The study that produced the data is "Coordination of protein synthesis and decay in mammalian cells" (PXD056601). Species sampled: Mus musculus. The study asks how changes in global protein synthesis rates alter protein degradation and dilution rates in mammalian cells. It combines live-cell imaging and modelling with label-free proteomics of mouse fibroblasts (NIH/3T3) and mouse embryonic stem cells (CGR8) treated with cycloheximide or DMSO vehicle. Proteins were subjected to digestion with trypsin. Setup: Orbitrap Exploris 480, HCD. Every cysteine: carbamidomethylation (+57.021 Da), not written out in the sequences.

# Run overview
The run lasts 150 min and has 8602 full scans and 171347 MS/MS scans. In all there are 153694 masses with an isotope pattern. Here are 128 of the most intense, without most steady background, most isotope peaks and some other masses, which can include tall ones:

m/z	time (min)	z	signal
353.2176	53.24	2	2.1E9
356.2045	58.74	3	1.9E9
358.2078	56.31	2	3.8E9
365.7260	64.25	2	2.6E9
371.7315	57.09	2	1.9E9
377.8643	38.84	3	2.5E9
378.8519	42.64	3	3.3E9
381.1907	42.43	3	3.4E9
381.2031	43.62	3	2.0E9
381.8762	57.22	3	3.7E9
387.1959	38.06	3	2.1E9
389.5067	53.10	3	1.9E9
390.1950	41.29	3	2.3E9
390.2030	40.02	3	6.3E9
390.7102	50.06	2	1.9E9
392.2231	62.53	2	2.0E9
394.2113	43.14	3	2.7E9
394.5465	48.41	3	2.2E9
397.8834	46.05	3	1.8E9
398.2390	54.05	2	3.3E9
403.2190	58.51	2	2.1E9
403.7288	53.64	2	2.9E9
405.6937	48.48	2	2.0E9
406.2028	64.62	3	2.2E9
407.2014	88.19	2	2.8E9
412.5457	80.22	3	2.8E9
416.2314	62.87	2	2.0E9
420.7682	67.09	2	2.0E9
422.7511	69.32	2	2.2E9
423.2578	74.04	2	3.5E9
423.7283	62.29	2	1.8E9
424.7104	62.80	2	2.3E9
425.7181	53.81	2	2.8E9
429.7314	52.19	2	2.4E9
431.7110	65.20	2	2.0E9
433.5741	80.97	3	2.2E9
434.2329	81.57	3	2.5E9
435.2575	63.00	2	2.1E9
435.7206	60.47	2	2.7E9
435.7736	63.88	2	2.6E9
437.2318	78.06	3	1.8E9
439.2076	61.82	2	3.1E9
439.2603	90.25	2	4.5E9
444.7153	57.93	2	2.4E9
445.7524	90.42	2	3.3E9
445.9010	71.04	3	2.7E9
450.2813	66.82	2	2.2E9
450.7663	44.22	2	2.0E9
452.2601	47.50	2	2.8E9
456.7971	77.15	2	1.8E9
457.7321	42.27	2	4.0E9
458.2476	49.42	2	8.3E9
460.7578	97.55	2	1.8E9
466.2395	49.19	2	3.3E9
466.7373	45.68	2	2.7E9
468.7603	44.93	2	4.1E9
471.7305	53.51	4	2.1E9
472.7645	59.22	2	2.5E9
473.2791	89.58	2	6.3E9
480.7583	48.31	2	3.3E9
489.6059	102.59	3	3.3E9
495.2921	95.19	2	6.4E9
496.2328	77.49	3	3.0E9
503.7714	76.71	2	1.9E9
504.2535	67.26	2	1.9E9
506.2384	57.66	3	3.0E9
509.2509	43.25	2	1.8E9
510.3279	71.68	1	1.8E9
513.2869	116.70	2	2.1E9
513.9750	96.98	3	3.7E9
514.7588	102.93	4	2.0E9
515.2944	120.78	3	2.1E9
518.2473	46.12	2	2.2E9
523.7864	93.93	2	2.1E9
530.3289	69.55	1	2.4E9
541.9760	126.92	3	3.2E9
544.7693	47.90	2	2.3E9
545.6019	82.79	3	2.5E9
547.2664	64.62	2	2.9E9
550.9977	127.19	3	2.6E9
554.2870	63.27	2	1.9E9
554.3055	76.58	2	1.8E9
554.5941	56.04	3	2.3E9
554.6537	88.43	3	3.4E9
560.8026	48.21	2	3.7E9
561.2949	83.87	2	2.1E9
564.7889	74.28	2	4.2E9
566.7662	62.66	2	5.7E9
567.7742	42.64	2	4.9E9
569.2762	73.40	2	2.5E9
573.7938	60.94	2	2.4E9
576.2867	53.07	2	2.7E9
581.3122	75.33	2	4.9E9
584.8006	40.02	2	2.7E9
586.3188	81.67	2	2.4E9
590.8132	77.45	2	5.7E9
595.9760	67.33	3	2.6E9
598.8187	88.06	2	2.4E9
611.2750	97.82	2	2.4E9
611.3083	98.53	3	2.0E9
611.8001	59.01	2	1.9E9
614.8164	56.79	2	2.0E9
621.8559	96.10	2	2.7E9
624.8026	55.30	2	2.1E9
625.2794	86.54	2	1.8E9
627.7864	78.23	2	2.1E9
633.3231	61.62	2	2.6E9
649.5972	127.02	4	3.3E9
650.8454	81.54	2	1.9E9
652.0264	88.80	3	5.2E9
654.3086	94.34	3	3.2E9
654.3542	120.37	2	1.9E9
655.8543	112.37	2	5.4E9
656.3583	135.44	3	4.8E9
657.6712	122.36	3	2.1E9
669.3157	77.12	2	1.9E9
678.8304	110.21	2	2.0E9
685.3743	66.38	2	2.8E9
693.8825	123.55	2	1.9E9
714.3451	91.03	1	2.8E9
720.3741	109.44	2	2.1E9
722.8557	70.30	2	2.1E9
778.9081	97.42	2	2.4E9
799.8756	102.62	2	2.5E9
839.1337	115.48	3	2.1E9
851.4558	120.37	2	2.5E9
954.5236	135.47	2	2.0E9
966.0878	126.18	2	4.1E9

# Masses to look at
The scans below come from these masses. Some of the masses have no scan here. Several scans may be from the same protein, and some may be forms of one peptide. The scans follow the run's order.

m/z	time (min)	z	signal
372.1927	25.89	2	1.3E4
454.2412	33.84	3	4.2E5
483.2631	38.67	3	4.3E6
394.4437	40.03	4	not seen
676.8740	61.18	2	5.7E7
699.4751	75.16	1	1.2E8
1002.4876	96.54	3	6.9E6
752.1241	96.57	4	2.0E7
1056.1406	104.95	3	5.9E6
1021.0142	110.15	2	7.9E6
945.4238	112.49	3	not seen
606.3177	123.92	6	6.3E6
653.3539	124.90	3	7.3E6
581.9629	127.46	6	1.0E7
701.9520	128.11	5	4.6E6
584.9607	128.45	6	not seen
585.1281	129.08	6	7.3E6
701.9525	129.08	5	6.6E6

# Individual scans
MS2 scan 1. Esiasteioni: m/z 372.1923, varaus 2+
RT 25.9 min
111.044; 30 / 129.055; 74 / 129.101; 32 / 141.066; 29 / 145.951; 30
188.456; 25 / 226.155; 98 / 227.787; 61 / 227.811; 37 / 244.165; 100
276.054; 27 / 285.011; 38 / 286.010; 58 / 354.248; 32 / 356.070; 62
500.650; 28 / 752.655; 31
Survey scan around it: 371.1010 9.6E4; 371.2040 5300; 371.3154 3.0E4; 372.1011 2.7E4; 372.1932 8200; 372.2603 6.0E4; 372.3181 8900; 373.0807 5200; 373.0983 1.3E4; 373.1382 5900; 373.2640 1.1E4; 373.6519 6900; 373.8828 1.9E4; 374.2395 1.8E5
Interpreted peaks: 244.165 [y(2)], 129.101 [y(1)-H2O], 226.155 [y(2)-H2O]
Likeliest peptide: SMSPPPK
Match probability: 60%

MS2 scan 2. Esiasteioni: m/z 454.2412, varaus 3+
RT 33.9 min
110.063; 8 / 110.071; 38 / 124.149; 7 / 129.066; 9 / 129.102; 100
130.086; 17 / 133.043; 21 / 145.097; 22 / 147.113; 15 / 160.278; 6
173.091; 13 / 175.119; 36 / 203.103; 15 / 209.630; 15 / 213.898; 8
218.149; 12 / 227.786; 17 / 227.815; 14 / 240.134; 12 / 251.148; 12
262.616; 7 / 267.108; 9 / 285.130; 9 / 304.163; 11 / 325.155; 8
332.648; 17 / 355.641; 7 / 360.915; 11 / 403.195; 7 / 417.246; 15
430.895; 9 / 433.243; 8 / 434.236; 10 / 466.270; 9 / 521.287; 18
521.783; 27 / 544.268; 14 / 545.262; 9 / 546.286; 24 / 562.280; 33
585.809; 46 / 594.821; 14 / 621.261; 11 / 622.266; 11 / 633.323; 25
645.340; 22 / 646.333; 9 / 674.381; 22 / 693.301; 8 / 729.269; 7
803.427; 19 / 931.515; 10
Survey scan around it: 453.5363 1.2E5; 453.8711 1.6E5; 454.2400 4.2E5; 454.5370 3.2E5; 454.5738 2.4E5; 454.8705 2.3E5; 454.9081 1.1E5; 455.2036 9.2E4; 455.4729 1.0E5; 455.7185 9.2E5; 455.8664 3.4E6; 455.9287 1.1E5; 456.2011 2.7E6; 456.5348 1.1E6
Interpreted peaks: 175.119 [y(1)], 304.163 [y(2)], 417.246 [y(3)], 546.286 [y(4)], 674.381 [y(5)], 803.427 [y(6)], 931.515 [y(7)], 466.270 [y(7)++], 594.821 [y(9)++], 645.340 [y(10)++], 173.091 [b(2)], 521.287 [y(8)-H2O++], 521.783 [y(8)-NH3++], 585.809 [y(9)-H2O++], 145.097 [a(2)]
Likeliest peptide: ATEQKEKELER
Match probability: 99%

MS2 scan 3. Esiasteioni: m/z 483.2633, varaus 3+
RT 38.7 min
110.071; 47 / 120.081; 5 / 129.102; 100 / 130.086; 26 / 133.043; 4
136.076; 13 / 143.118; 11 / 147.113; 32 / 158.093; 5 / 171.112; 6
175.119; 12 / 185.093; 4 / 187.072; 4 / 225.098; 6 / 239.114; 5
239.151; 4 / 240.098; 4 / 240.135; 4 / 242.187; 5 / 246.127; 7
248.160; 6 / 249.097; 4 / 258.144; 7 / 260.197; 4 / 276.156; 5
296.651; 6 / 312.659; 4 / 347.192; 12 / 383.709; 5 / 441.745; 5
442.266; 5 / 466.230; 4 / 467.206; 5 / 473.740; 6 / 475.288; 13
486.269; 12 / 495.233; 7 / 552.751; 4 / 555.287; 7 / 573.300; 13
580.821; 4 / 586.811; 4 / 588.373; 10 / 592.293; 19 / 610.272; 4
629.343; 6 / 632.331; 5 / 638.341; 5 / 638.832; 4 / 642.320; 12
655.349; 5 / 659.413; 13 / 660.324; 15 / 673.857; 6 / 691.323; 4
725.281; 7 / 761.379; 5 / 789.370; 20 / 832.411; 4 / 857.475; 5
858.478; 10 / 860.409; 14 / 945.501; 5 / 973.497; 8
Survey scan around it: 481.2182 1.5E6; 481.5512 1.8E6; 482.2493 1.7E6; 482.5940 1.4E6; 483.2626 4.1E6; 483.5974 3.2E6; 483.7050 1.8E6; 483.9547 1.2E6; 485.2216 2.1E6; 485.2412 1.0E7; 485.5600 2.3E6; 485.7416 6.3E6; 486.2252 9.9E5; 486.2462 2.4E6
Interpreted peaks: 147.113 [y(1)], 276.156 [y(2)], 347.192 [y(3)], 475.288 [y(4)], 588.373 [y(5)], 659.413 [y(6)], 486.269 [b(4)], 573.300 [b(5)], 789.370 [b(7)], 860.409 [b(8)], 973.497 [b(9)], 586.811 [b(11)++], 129.102 [y(1)-H2O], 130.086 [y(1)-NH3], 258.144 [y(2)-H2O], 857.475 [y(8)-H2O], 239.151 [b(2)-NH3], 120.081 [b(2)-NH3++], 555.287 [b(5)-H2O], 642.320 [b(6)-H2O], 761.379 [a(7)], 832.411 [a(8)], 945.501 [a(9)], 442.266 [internal EALK]
Likeliest peptide: VRTESSEALKAEK
Match probability: 99%

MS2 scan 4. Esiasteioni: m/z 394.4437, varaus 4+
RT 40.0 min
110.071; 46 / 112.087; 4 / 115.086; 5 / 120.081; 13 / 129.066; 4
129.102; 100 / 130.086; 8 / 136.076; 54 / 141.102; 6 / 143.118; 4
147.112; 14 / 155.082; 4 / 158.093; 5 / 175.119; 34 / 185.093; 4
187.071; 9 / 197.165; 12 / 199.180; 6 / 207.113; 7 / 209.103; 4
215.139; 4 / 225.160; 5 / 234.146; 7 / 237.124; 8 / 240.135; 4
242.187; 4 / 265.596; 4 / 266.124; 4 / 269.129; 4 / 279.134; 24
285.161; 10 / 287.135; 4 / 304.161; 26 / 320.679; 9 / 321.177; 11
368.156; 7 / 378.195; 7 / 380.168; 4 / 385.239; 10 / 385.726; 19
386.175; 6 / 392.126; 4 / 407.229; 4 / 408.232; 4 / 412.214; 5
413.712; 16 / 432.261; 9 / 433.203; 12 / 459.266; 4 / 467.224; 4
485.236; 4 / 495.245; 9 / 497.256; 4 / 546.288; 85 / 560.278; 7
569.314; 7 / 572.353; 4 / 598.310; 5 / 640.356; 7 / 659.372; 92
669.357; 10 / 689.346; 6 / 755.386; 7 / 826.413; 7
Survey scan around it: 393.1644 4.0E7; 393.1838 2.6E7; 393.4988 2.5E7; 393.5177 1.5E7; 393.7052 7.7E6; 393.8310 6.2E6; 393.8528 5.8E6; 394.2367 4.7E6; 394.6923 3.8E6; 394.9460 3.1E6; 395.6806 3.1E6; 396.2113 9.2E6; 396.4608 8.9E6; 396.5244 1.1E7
Interpreted peaks: 175.119 [y(1)], 304.161 [y(2)], 432.261 [y(3)], 569.314 [y(4)], 285.161 [y(4)++], 640.356 [y(5)], 320.679 [y(5)++], 755.386 [y(6)], 378.195 [y(6)++], 826.413 [y(7)], 413.712 [y(7)++], 495.245 [y(8)++], 485.236 [b(5)], 158.093 [y(1)-NH3], 287.135 [y(2)-NH3], 368.156 [b(4)-H2O], 467.224 [b(5)-H2O], 110.071 [imm. H], 112.087 [imm. R-NH3], 136.076 [imm. Y]
Likeliest peptide: QAGEVTYADAHKER
Match probability: 99%

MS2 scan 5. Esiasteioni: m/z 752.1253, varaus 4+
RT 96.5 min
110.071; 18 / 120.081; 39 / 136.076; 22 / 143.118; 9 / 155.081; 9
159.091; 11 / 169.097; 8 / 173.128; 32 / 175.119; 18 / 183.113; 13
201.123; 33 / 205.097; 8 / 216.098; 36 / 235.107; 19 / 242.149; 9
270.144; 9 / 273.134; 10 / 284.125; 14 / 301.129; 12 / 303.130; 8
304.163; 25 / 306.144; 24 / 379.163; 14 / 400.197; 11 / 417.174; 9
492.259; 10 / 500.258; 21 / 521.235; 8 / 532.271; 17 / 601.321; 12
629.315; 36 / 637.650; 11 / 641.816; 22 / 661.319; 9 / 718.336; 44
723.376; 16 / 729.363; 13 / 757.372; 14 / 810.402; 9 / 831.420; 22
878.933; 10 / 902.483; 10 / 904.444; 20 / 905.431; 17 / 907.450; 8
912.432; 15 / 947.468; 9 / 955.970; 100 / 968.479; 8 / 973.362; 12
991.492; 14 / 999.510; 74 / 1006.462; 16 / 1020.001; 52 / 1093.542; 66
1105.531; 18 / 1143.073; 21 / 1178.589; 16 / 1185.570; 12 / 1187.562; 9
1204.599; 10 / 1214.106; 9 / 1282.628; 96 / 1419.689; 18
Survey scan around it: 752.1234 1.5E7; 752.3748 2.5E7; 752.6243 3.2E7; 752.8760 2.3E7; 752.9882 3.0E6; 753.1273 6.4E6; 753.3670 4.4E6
Interpreted peaks: 175.119 [y(1)], 304.163 [y(2)], 532.271 [y(4)], 661.319 [y(5)], 718.336 [y(6)], 831.420 [y(7)], 999.510 [y(9)], 500.258 [y(9)++], 1185.570 [y(11)], 1282.628 [y(12)], 641.816 [y(12)++], 810.402 [y(15)++], 878.933 [y(16)++], 907.450 [y(17)++], 955.970 [y(18)++], 637.650 [y(18)+++], 991.492 [y(19)++], 1020.001 [y(20)++], 1093.542 [y(21)++], 1143.073 [y(22)++], 1178.589 [y(23)++], 1214.106 [y(24)++], 201.123 [b(2)], 729.363 [b(15)++], 183.113 [b(2)-H2O], 270.144 [b(3)-H2O], 173.128 [a(2)], 155.081 [internal PG], 169.097 [internal AP], 205.097 [internal FG], 216.098 [internal SQ], 235.107 [internal YA], 242.149 [internal AAV], 284.125 [internal PGE], 303.130 [internal SSQ], 306.144 [internal YAA], 379.163 [internal SQY], 629.315 [internal PGHALH[Oxidation]], 110.071 [imm. H], 120.081 [imm. F], 136.076 [imm. Y]
Likeliest peptide: LSSQYAAVFGAPGHALH[Oxidation]PGEPALGEVEER
Match probability: 40%
Not ruled out: LSSQYAAVFGAP[Oxidation]GHALHPGEPALGEVEER (confidence 20%); LSSQYAAVFGAPGH[Oxidation]ALHPGEPALGEVEER (confidence 5%)
These differ only in where the modification sits.

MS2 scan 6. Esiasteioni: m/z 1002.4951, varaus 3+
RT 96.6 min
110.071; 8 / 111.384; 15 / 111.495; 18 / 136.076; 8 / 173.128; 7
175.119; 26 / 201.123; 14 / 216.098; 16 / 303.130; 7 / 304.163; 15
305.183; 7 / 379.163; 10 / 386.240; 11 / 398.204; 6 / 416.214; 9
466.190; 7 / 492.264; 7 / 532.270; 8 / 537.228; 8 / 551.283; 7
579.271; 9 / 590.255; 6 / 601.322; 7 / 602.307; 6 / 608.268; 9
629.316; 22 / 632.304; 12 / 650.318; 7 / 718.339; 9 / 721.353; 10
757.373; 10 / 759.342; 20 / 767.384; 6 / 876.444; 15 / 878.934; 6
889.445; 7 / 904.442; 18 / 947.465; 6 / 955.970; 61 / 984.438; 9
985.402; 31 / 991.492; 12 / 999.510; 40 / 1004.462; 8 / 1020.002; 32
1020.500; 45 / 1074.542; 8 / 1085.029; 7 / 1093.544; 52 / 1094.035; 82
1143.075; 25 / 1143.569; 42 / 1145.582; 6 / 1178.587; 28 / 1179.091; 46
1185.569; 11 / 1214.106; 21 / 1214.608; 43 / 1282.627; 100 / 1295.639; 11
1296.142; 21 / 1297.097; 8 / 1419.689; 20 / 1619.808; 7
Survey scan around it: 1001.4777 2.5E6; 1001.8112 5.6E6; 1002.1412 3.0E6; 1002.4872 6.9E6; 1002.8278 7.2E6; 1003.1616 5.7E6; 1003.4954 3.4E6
Interpreted peaks: 175.119 [y(1)], 304.163 [y(2)], 532.270 [y(4)], 718.339 [y(6)], 999.510 [y(9)], 1185.569 [y(11)], 1282.627 [y(12)], 1419.689 [y(13)], 955.970 [y(18)++], 991.492 [y(19)++], 1020.002 [y(20)++], 1093.544 [y(21)++], 1143.075 [y(22)++], 1178.587 [y(23)++], 1214.106 [y(24)++], 1295.639 [y(25)++], 201.123 [b(2)], 416.214 [b(4)], 579.271 [b(5)], 650.318 [b(6)], 721.353 [b(7)], 947.465 [y(18)-NH3++], 1085.029 [y(21)-NH3++], 398.204 [b(4)-H2O], 632.304 [b(6)-H2O], 173.128 [a(2)], 551.283 [a(5)], 216.098 [internal SQ], 303.130 [internal SSQ], 379.163 [internal SQY], 466.190 [internal SSQY], 629.316 [internal P[Oxidation]GHALH], 110.071 [imm. H], 136.076 [imm. Y], 1020.500 [y(20)++ isotope], 1143.569 [y(22)++ isotope], 1179.091 [y(23)++ isotope], 1214.608 [y(24)++ isotope], 1296.142 [y(25)++ isotope]
Likeliest peptide: LSSQYAAVFGAP[Oxidation]GHALHPGEPALGEVEER
Match probability: 60%
Not ruled out: LSSQYAAVFGAPGH[Oxidation]ALHPGEPALGEVEER (confidence 5%)
These differ only in where the modification sits.

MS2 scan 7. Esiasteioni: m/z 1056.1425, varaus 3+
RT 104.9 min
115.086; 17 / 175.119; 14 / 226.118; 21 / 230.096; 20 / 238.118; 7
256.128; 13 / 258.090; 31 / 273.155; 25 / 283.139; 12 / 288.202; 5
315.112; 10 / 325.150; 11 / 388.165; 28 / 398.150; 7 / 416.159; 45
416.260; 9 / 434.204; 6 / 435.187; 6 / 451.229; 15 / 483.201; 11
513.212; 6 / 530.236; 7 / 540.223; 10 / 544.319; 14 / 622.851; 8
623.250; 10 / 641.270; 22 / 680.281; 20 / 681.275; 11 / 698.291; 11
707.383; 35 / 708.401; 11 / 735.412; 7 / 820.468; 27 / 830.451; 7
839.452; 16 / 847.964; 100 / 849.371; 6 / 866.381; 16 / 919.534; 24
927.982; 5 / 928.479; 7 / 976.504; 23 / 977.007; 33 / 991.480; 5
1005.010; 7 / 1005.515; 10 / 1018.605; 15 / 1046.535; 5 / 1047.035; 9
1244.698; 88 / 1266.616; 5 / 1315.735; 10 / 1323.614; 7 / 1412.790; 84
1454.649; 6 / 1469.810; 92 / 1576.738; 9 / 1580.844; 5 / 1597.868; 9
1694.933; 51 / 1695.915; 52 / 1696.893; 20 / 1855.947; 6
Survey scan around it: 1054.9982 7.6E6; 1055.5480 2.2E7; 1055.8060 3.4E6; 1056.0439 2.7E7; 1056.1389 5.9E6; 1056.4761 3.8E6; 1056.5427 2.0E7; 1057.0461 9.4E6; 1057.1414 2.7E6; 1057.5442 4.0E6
Interpreted peaks: 991.480 [y(10)], 1323.614 [y(14)], 1454.649 [y(15)]
Likeliest peptide: GSDELFSTCVSNGPFIMSSSASAANGNDSKK at M+1
Match probability: 50%
Not ruled out: GSDELFSTCVSN[Deamidated]GPFIMSSSASAANGNDSKK (confidence 5%)
The extra dalton could be deamidation or an isotope peak.

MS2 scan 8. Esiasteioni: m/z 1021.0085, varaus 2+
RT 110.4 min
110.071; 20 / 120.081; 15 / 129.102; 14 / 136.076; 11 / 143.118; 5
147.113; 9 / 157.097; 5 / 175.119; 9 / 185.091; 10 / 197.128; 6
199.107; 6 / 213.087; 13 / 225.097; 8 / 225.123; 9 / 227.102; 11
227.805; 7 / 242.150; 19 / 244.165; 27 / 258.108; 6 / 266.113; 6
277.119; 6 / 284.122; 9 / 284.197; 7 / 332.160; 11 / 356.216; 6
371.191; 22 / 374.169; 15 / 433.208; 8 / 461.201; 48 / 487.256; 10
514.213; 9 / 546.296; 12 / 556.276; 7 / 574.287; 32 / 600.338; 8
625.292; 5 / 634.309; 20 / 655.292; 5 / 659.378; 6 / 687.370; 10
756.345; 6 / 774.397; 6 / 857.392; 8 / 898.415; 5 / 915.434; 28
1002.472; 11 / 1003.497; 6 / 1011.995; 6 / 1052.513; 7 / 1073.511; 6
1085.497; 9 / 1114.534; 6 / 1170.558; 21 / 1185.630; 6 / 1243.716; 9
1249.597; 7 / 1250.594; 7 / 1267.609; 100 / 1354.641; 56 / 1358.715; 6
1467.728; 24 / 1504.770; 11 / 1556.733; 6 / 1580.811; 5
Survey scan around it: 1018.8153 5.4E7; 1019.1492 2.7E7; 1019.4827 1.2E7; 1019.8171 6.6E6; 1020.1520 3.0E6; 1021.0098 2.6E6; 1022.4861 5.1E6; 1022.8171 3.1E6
Interpreted peaks: 175.119 [y(1)], 915.434 [y(8)], 1002.472 [y(9)], 1073.511 [y(10)], 1170.558 [y(11)], 1267.609 [y(12)], 634.309 [y(12)++], 1354.641 [y(13)], 1467.728 [y(14)], 1580.811 [y(15)], 185.091 [b(2)], 332.160 [b(3)], 461.201 [b(4)], 574.287 [b(5)], 687.370 [b(6)], 774.397 [b(7)], 898.415 [y(8)-NH3], 1249.597 [y(12)-H2O], 1250.594 [y(12)-NH3], 556.276 [b(5)-H2O], 157.097 [a(2)], 433.208 [a(4)], 546.296 [a(5)], 659.378 [a(6)], 1011.995 [precursor-H2O++], 199.107 [internal PE-CO], 227.102 [internal PE], 277.119 [internal FE], 356.216 [internal EII], 374.169 [internal PFE], 487.256 [internal PFEI], 600.338 [internal PFEII], 120.081 [imm. F]
Likeliest peptide: SPFEIISPPASPPEMTGQR
Match probability: 99%

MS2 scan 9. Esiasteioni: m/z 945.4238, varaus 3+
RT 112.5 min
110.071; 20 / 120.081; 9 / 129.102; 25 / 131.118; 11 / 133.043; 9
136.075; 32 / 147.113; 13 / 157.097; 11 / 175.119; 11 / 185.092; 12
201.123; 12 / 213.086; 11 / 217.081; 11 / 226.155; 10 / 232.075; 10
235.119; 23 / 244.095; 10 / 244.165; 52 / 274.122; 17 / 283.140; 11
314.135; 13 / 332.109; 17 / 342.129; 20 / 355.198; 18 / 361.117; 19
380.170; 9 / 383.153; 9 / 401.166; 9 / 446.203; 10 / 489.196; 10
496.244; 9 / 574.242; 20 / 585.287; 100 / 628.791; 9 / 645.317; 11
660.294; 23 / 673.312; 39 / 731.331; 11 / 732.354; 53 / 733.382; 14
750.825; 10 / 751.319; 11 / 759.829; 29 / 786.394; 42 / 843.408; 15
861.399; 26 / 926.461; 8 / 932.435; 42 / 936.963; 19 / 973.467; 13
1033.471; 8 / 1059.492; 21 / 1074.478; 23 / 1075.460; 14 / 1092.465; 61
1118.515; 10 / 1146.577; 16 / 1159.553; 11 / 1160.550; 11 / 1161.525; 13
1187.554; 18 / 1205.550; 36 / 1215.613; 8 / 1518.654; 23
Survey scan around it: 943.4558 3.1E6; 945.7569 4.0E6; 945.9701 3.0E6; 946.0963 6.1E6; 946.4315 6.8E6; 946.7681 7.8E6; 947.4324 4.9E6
Interpreted peaks: 175.119 [y(1)], 660.294 [y(6)], 731.331 [y(7)], 973.467 [y(10)], 1159.553 [y(11)], 185.092 [b(2)], 314.135 [b(3)], 401.166 [b(4)], 489.196 [y(4)-NH3], 383.153 [b(4)-H2O], 496.244 [b(5)-H2O], 157.097 [a(2)], 1160.550 [y(11) isotope]
Likeliest peptide: SPESLSSPAMEDLAMEWGGKAPGSEDR
Match probability: 90%
Likely interfering peptide: LCYHVLGTDQSEDILCAEFPDEPK (3+), giving 147.113 [y(1)], 244.165 [y(2)], 274.122 [b(2)], 574.242 [b(4)], 585.287 [y(5)], 673.312 [b(5)], 732.354 [y(6)], 786.394 [b(6)], 861.399 [y(7)], 932.435 [y(8)], 1059.492 [b(9)], 1092.465 [y(9)], 1187.554 [b(10)], 1205.550 [y(10)], 1518.654 [b(13)]

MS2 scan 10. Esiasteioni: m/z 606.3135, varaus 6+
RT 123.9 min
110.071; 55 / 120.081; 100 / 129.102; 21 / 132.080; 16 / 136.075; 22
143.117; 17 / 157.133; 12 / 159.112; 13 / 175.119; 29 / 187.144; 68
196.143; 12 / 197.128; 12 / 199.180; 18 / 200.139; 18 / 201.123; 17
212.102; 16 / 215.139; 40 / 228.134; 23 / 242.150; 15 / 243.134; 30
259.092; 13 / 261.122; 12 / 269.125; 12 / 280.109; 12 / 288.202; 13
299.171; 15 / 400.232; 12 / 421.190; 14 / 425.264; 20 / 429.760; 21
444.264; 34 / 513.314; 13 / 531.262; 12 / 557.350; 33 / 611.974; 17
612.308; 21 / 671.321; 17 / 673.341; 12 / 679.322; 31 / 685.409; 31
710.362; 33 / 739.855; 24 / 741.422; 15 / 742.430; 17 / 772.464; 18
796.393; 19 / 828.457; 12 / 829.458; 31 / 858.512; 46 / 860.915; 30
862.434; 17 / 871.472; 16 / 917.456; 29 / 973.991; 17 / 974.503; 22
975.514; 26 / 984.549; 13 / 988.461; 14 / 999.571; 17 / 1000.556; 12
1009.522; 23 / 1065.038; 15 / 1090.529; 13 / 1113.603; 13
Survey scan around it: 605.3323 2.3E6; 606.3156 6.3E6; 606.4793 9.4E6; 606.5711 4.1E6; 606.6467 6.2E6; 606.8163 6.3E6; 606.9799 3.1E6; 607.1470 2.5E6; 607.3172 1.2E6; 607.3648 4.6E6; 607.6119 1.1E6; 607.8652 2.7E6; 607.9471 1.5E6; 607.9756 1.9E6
Interpreted peaks: 175.119 [y(1)], 288.202 [y(2)], 425.264 [y(3)], 862.434 [y(7)], 975.514 [y(8)], 1090.529 [y(9)], 671.321 [y(11)++], 739.855 [y(12)++], 796.393 [y(13)++], 531.262 [y(13)+++], 860.915 [y(14)++], 917.456 [y(15)++], 611.974 [y(15)+++], 973.991 [y(16)++], 1009.522 [y(17)++], 673.341 [y(17)+++], 444.264 [b(4)], 557.350 [b(5)], 685.409 [b(6)], 1065.038 [y(18)-NH3++], 299.171 [internal AVQ], 110.071 [imm. H], 612.308 [y(15)+++ isotope]
Likeliest peptide: KMALIQMGSVEEAVQALIELHNHDLGENHHLR
Match probability: 99%

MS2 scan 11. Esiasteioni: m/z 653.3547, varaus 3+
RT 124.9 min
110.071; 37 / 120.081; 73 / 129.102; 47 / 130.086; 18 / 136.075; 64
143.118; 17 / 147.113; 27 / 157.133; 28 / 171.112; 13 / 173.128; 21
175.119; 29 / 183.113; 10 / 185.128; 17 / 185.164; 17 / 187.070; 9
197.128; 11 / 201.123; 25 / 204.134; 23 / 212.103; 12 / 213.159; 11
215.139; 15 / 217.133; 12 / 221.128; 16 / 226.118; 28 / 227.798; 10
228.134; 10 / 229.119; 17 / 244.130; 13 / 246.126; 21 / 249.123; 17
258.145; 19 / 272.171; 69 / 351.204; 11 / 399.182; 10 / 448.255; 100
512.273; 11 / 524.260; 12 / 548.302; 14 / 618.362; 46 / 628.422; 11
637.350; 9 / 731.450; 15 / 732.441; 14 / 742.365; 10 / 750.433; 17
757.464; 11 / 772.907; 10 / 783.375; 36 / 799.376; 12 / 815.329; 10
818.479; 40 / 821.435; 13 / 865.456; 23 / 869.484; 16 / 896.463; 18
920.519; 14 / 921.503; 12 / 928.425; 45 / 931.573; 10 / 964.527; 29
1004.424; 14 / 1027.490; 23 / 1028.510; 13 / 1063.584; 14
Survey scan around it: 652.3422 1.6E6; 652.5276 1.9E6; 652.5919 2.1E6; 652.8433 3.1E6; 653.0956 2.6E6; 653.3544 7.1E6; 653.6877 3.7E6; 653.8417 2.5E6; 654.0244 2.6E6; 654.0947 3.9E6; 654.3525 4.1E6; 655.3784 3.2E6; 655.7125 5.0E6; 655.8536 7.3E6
Interpreted peaks: 147.113 [y(1)], 204.134 [y(2)], 351.204 [y(3)], 448.255 [y(4)], 618.362 [y(6)], 731.450 [y(7)], 818.479 [y(8)], 931.573 [y(9)], 512.273 [b(5)], 742.365 [b(7)], 799.376 [b(8)], 928.425 [b(9)], 1027.490 [b(10)], 129.102 [y(1)-H2O], 130.086 [y(1)-NH3], 865.456 [y(17)-H2O++], 258.145 [internal SLG], 120.081 [imm. F]
Likeliest peptide: LPSDVTEGEVISLGLPFGK
Match probability: 95%

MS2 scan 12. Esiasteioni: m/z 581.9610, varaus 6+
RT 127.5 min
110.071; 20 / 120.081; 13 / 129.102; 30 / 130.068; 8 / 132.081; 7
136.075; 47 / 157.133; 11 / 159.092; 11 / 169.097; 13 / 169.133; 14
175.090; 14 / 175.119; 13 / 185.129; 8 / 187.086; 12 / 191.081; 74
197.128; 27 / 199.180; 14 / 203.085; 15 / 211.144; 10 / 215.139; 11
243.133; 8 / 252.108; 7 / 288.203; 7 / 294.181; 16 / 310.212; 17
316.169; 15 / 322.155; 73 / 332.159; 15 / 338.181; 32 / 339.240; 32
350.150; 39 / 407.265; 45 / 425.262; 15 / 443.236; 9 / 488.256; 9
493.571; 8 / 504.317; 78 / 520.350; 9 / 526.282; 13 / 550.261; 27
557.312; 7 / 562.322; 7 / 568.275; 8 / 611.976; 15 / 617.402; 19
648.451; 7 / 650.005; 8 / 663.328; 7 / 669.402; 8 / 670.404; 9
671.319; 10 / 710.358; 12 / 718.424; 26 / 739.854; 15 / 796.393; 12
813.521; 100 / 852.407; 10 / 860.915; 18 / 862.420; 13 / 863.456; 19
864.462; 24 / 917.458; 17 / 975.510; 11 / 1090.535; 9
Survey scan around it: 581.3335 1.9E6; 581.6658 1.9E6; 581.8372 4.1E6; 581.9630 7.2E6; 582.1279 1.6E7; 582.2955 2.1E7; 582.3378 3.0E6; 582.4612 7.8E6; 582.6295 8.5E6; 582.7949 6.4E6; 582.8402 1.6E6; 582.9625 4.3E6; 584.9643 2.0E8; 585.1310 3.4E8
Interpreted peaks: 175.119 [y(1)], 288.203 [y(2)], 425.262 [y(3)], 562.322 [y(4)], 862.420 [y(7)], 975.510 [y(8)], 488.256 [y(8)++], 1090.535 [y(9)], 671.319 [y(11)++], 739.854 [y(12)++], 493.571 [y(12)+++], 796.393 [y(13)++], 860.915 [y(14)++], 917.458 [y(15)++], 611.976 [y(15)+++], 203.085 [b(2)], 316.169 [b(3)], 557.312 [b(5)], 852.407 [y(14)-NH3++], 175.090 [a(2)], 110.071 [imm. H]
Likeliest peptide: MALIQMGSVE[Dehydrated]EAVQALIELHNHDLGENHHLR
Match probability: 30%
Not ruled out: MALIQMGSVEE[Dehydrated]AVQALIELHNHDLGENHHLR (confidence 30%); MALIQMGS[Dehydrated]VEEAVQALIELHNHDLGENHHLR (confidence 25%)
These differ only in where the modification sits.

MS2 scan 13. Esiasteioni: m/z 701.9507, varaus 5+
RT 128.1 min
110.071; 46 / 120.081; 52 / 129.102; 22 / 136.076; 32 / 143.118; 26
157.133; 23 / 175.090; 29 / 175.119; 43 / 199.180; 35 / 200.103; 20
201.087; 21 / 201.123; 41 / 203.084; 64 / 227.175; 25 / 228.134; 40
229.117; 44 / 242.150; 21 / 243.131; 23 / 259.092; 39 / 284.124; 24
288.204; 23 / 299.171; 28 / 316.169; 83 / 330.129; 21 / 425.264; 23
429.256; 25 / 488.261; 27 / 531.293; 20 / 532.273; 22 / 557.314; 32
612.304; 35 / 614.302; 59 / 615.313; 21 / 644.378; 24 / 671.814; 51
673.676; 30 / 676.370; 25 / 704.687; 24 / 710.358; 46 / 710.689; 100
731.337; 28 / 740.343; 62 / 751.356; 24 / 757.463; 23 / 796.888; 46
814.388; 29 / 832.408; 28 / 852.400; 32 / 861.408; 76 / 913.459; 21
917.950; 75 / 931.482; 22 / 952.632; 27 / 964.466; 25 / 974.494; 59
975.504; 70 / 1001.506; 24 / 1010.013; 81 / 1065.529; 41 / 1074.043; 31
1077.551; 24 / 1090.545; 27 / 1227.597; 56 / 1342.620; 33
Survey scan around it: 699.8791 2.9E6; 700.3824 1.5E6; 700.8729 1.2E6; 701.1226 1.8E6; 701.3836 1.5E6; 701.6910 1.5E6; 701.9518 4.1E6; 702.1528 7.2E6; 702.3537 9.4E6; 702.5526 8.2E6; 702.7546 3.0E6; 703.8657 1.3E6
Compared with scan 10, this peptide measures about 127.12 Da lighter. Shared peaks include scan 10's y(1), y(2), y(3), y(8) and y(9).
Interpreted peaks: 175.119 [y(1)], 288.204 [y(2)], 425.264 [y(3)], 676.370 [y(5)], 975.504 [y(8)], 488.261 [y(8)++], 1090.545 [y(9)], 1227.597 [y(10)], 614.302 [y(10)++], 1342.620 [y(11)], 671.814 [y(11)++], 740.343 [y(12)++], 796.888 [y(13)++], 861.408 [y(14)++], 917.950 [y(15)++], 612.304 [y(15)+++], 974.494 [y(16)++], 1010.013 [y(17)++], 673.676 [y(17)+++], 1074.043 [y(18)++], 203.084 [b(2)], 316.169 [b(3)], 429.256 [b(4)], 557.314 [b(5)], 832.408 [b(8)], 931.482 [b(9)], 731.337 [y(12)-H2O++], 852.400 [y(14)-H2O++], 1001.506 [y(17)-NH3++], 1065.529 [y(18)-NH3++], 814.388 [b(8)-H2O], 913.459 [b(9)-H2O], 175.090 [a(2)], 199.180 [internal LI-CO], 200.103 [internal QA], 201.087 [internal EA], 201.123 [internal VE-CO], 227.175 [internal LI], 228.134 [internal VQ], 229.117 [internal VE], 242.150 [internal IQ], 259.092 [internal EE], 299.171 [internal AVQ], 330.129 [internal EEA], 110.071 [imm. H]
Likeliest peptide: MALIQMGSVEEAVQALIELHN[Deamidated]HDLGENHHLR
Match probability: 99%

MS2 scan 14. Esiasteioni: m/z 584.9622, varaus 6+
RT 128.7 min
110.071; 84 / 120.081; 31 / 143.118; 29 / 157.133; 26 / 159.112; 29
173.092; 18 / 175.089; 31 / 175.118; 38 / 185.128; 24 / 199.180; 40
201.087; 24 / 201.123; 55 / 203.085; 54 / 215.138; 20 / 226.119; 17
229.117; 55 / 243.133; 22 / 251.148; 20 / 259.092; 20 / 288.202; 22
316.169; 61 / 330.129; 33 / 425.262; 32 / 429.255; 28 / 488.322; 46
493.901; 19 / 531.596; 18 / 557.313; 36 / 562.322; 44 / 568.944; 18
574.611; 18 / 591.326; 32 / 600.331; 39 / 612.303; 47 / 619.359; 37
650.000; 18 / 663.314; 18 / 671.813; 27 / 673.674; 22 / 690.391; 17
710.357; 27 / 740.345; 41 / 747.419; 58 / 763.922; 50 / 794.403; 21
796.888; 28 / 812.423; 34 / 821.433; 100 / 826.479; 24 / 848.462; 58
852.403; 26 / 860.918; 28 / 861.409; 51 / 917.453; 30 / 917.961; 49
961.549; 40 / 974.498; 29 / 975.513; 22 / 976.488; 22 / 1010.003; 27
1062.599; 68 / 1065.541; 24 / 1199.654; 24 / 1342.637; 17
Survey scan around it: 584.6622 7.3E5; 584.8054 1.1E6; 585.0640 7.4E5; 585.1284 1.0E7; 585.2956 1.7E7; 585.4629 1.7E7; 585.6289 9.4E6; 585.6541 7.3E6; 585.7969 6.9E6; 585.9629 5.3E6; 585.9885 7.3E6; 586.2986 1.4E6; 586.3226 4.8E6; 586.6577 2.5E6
Against scan 13, this peptide measures about 0.99 Da lighter. Recurring here: that scan's b(2), b(3), b(4), b(5), y(1), y(2), y(3) and y(8). Moved by the same mass, divided by the ion's charge: scan 13's y(14)++ to 860.918, y(15)++ to 917.453.
Interpreted peaks: 175.118 [y(1)], 288.202 [y(2)], 425.262 [y(3)], 562.322 [y(4)], 975.513 [y(8)], 860.918 [y(14)++], 917.453 [y(15)++], 203.085 [b(2)], 316.169 [b(3)], 429.255 [b(4)], 557.313 [b(5)], 852.403 [y(14)-NH3++], 1342.637 [b(13)-NH3], 175.089 [a(2)], 330.129 [internal EEA], 110.071 [imm. H], 917.961 [y(15)++ isotope]
Likeliest peptide: MALIQMGSVEEAVQALIELHNHDLGENHHLR
Match probability: 90%
Likely interfering peptide: IDDVLHTLTGAMSLLR (3+), giving 229.117 [b(2)], 488.322 [y(4)], 619.359 [y(5)], 747.419 [y(7)], 794.403 [b(7)], 848.462 [y(8)], 961.549 [y(9)], 1062.599 [y(10)], 1199.654 [y(11)]

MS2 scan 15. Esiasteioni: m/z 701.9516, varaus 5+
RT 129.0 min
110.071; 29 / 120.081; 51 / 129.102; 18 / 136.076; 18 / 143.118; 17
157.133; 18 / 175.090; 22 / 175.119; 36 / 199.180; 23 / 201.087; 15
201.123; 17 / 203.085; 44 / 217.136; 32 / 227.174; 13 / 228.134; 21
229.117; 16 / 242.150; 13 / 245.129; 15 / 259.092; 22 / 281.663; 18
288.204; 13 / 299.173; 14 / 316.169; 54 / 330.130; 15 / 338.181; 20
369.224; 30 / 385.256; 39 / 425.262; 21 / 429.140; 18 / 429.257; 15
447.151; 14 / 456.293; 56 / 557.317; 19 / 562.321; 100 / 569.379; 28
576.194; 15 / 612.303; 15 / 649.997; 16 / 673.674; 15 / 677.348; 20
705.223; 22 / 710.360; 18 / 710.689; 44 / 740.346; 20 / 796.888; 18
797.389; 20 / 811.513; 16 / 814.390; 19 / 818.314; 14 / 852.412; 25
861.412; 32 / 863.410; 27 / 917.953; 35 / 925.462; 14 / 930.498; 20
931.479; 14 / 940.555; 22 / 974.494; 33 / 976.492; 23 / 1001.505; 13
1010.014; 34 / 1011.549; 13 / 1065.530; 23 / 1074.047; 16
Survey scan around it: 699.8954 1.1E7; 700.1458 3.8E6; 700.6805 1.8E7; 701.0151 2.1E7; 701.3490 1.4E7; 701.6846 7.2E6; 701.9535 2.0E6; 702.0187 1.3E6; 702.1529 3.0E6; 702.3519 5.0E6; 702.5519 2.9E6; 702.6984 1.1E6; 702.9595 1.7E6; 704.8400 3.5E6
The same precursor as scan 13. A modification may sit on another residue here, which would move the fragments between the two sites. The peaks in common include that scan's y(13)++, y(14)++, y(15)++, y(15)+++, y(16)++, y(17)++, y(17)+++ and y(18)++.
Interpreted peaks: 175.119 [y(1)], 288.204 [y(2)], 425.262 [y(3)], 562.321 [y(4)], 281.663 [y(4)++], 677.348 [y(5)], 863.410 [y(7)], 976.492 [y(8)], 740.346 [y(12)++], 796.888 [y(13)++], 861.412 [y(14)++], 917.953 [y(15)++], 612.303 [y(15)+++], 974.494 [y(16)++], 649.997 [y(16)+++], 1010.014 [y(17)++], 673.674 [y(17)+++], 1074.047 [y(18)++], 203.085 [b(2)], 316.169 [b(3)], 429.257 [b(4)], 557.317 [b(5)], 931.479 [b(9)], 852.412 [y(14)-H2O++], 1001.505 [y(17)-NH3++], 1065.530 [y(18)-NH3++], 814.390 [b(8)-H2O], 175.090 [a(2)], 199.180 [internal LI-CO], 201.087 [internal EA], 201.123 [internal VE-CO], 227.174 [internal LI], 228.134 [internal VQ], 229.117 [internal VE], 242.150 [internal IQ], 259.092 [internal EE], 299.173 [internal AVQ], 330.130 [internal EEA], 110.071 [imm. H], 797.389 [y(13)++ isotope]
Likeliest peptide: MALIQMGSVEEAVQALIELHNHDLGEN[Deamidated]HHLR
Match probability: 99%

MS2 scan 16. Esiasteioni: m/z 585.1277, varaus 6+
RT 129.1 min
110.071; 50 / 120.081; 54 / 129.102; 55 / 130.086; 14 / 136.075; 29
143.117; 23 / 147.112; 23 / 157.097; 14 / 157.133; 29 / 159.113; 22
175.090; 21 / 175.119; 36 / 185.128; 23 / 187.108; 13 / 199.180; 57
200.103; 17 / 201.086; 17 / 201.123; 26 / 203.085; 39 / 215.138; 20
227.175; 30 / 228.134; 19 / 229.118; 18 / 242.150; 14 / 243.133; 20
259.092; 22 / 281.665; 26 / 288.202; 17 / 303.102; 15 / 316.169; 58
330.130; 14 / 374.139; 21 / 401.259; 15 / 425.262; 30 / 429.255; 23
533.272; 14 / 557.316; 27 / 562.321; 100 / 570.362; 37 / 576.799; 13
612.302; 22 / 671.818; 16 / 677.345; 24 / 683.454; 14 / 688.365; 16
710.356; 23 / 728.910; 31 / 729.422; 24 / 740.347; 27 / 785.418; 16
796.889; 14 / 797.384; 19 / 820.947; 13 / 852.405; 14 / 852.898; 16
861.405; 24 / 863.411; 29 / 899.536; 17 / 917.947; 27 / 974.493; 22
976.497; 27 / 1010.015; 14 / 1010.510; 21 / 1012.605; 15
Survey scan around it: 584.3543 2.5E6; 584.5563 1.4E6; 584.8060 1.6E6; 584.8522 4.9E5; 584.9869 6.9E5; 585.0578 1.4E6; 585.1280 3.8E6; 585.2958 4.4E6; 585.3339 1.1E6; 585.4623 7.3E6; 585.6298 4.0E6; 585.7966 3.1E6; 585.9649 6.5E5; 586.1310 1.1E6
The same neutral mass as scan 15, at another charge and at about the same time. Shared peaks include scan 15's y(8), y(12)++, y(13)++, y(14)++, y(15)++, y(15)+++, y(16)++ and y(17)++.
Interpreted peaks: 175.119 [y(1)], 288.202 [y(2)], 425.262 [y(3)], 562.321 [y(4)], 281.665 [y(4)++], 677.345 [y(5)], 863.411 [y(7)], 976.497 [y(8)], 671.818 [y(11)++], 740.347 [y(12)++], 796.889 [y(13)++], 861.405 [y(14)++], 917.947 [y(15)++], 612.302 [y(15)+++], 974.493 [y(16)++], 1010.015 [y(17)++], 203.085 [b(2)], 316.169 [b(3)], 429.255 [b(4)], 557.316 [b(5)], 852.405 [y(14)-H2O++], 852.898 [y(14)-NH3++], 175.090 [a(2)], 401.259 [a(4)], 157.133 [internal AL-CO], 159.113 [internal SV-CO], 185.128 [internal AL], 187.108 [internal SV], 199.180 [internal LI-CO], 200.103 [internal QA], 201.086 [internal EA], 201.123 [internal VE-CO], 215.138 [internal IE-CO], 227.175 [internal LI], 228.134 [internal VQ], 229.118 [internal VE], 242.150 [internal IQ], 243.133 [internal IE], 259.092 [internal EE], 330.130 [internal EEA], 110.071 [imm. H], 797.384 [y(13)++ isotope], 1010.510 [y(17)++ isotope]
Likeliest peptide: MALIQMGSVEEAVQALIELHNHDLGEN[Deamidated]HHLR
Match probability: 98%

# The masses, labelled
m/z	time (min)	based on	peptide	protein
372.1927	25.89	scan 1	SMSPPPK (uncertain)	Srsf6, if the peptide is right
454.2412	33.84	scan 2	ATEQKEKELER	Map1a
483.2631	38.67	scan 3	VRTESSEALKAEK	Map1a
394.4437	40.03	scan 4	QAGEVTYADAHKER	Srsf6
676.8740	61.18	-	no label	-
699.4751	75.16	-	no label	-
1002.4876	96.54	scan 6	LSSQYAAVFGAP[Oxidation]GHALHPGEPALGEVEER (uncertain)	Map1a, if the peptide is right
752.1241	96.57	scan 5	LSSQYAAVFGAPGHALH[Oxidation]PGEPALGEVEER (only a guess)	Map1a, if the peptide is right
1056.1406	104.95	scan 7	GSDELFSTCVSNGPFIMSSSASAANGNDSKK at M+1 (uncertain)	Ptbp1, if the peptide is right
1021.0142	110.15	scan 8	SPFEIISPPASPPEMTGQR	Map1a
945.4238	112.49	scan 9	SPESLSSPAMEDLAMEWGGKAPGSEDR	Map1a
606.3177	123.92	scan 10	KMALIQMGSVEEAVQALIELHNHDLGENHHLR	Ptbp1
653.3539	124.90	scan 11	LPSDVTEGEVISLGLPFGK	Ptbp1
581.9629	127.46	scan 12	MALIQMGSVE[Dehydrated]EAVQALIELHNHDLGENHHLR (site uncertain)	Ptbp1
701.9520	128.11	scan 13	MALIQMGSVEEAVQALIELHN[Deamidated]HDLGENHHLR	Ptbp1
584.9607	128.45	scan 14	MALIQMGSVEEAVQALIELHNHDLGENHHLR	Ptbp1
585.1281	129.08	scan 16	MALIQMGSVEEAVQALIELHNHDLGEN[Deamidated]HHLR	Ptbp1
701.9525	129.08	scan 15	MALIQMGSVEEAVQALIELHNHDLGEN[Deamidated]HHLR	Ptbp1

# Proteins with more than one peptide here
- Scans 2, 3, 8 and 9: 4 peptides of Microtubule-associated protein 1A (Map1a, Q9QYR6). These scans cover residues 380-392, 1310-1347 and 1762-1780 of its 2776 residues. Scans 5 and 6 may belong here too.
- Scans 10, 11, 12, 13, 14, 15 and 16: 3 peptides of Polypyrimidine tract-binding protein 1 (Ptbp1, P17225). These scans cover residues 65-83 and 516-547 of its 555 residues. Scan 7 may belong here too.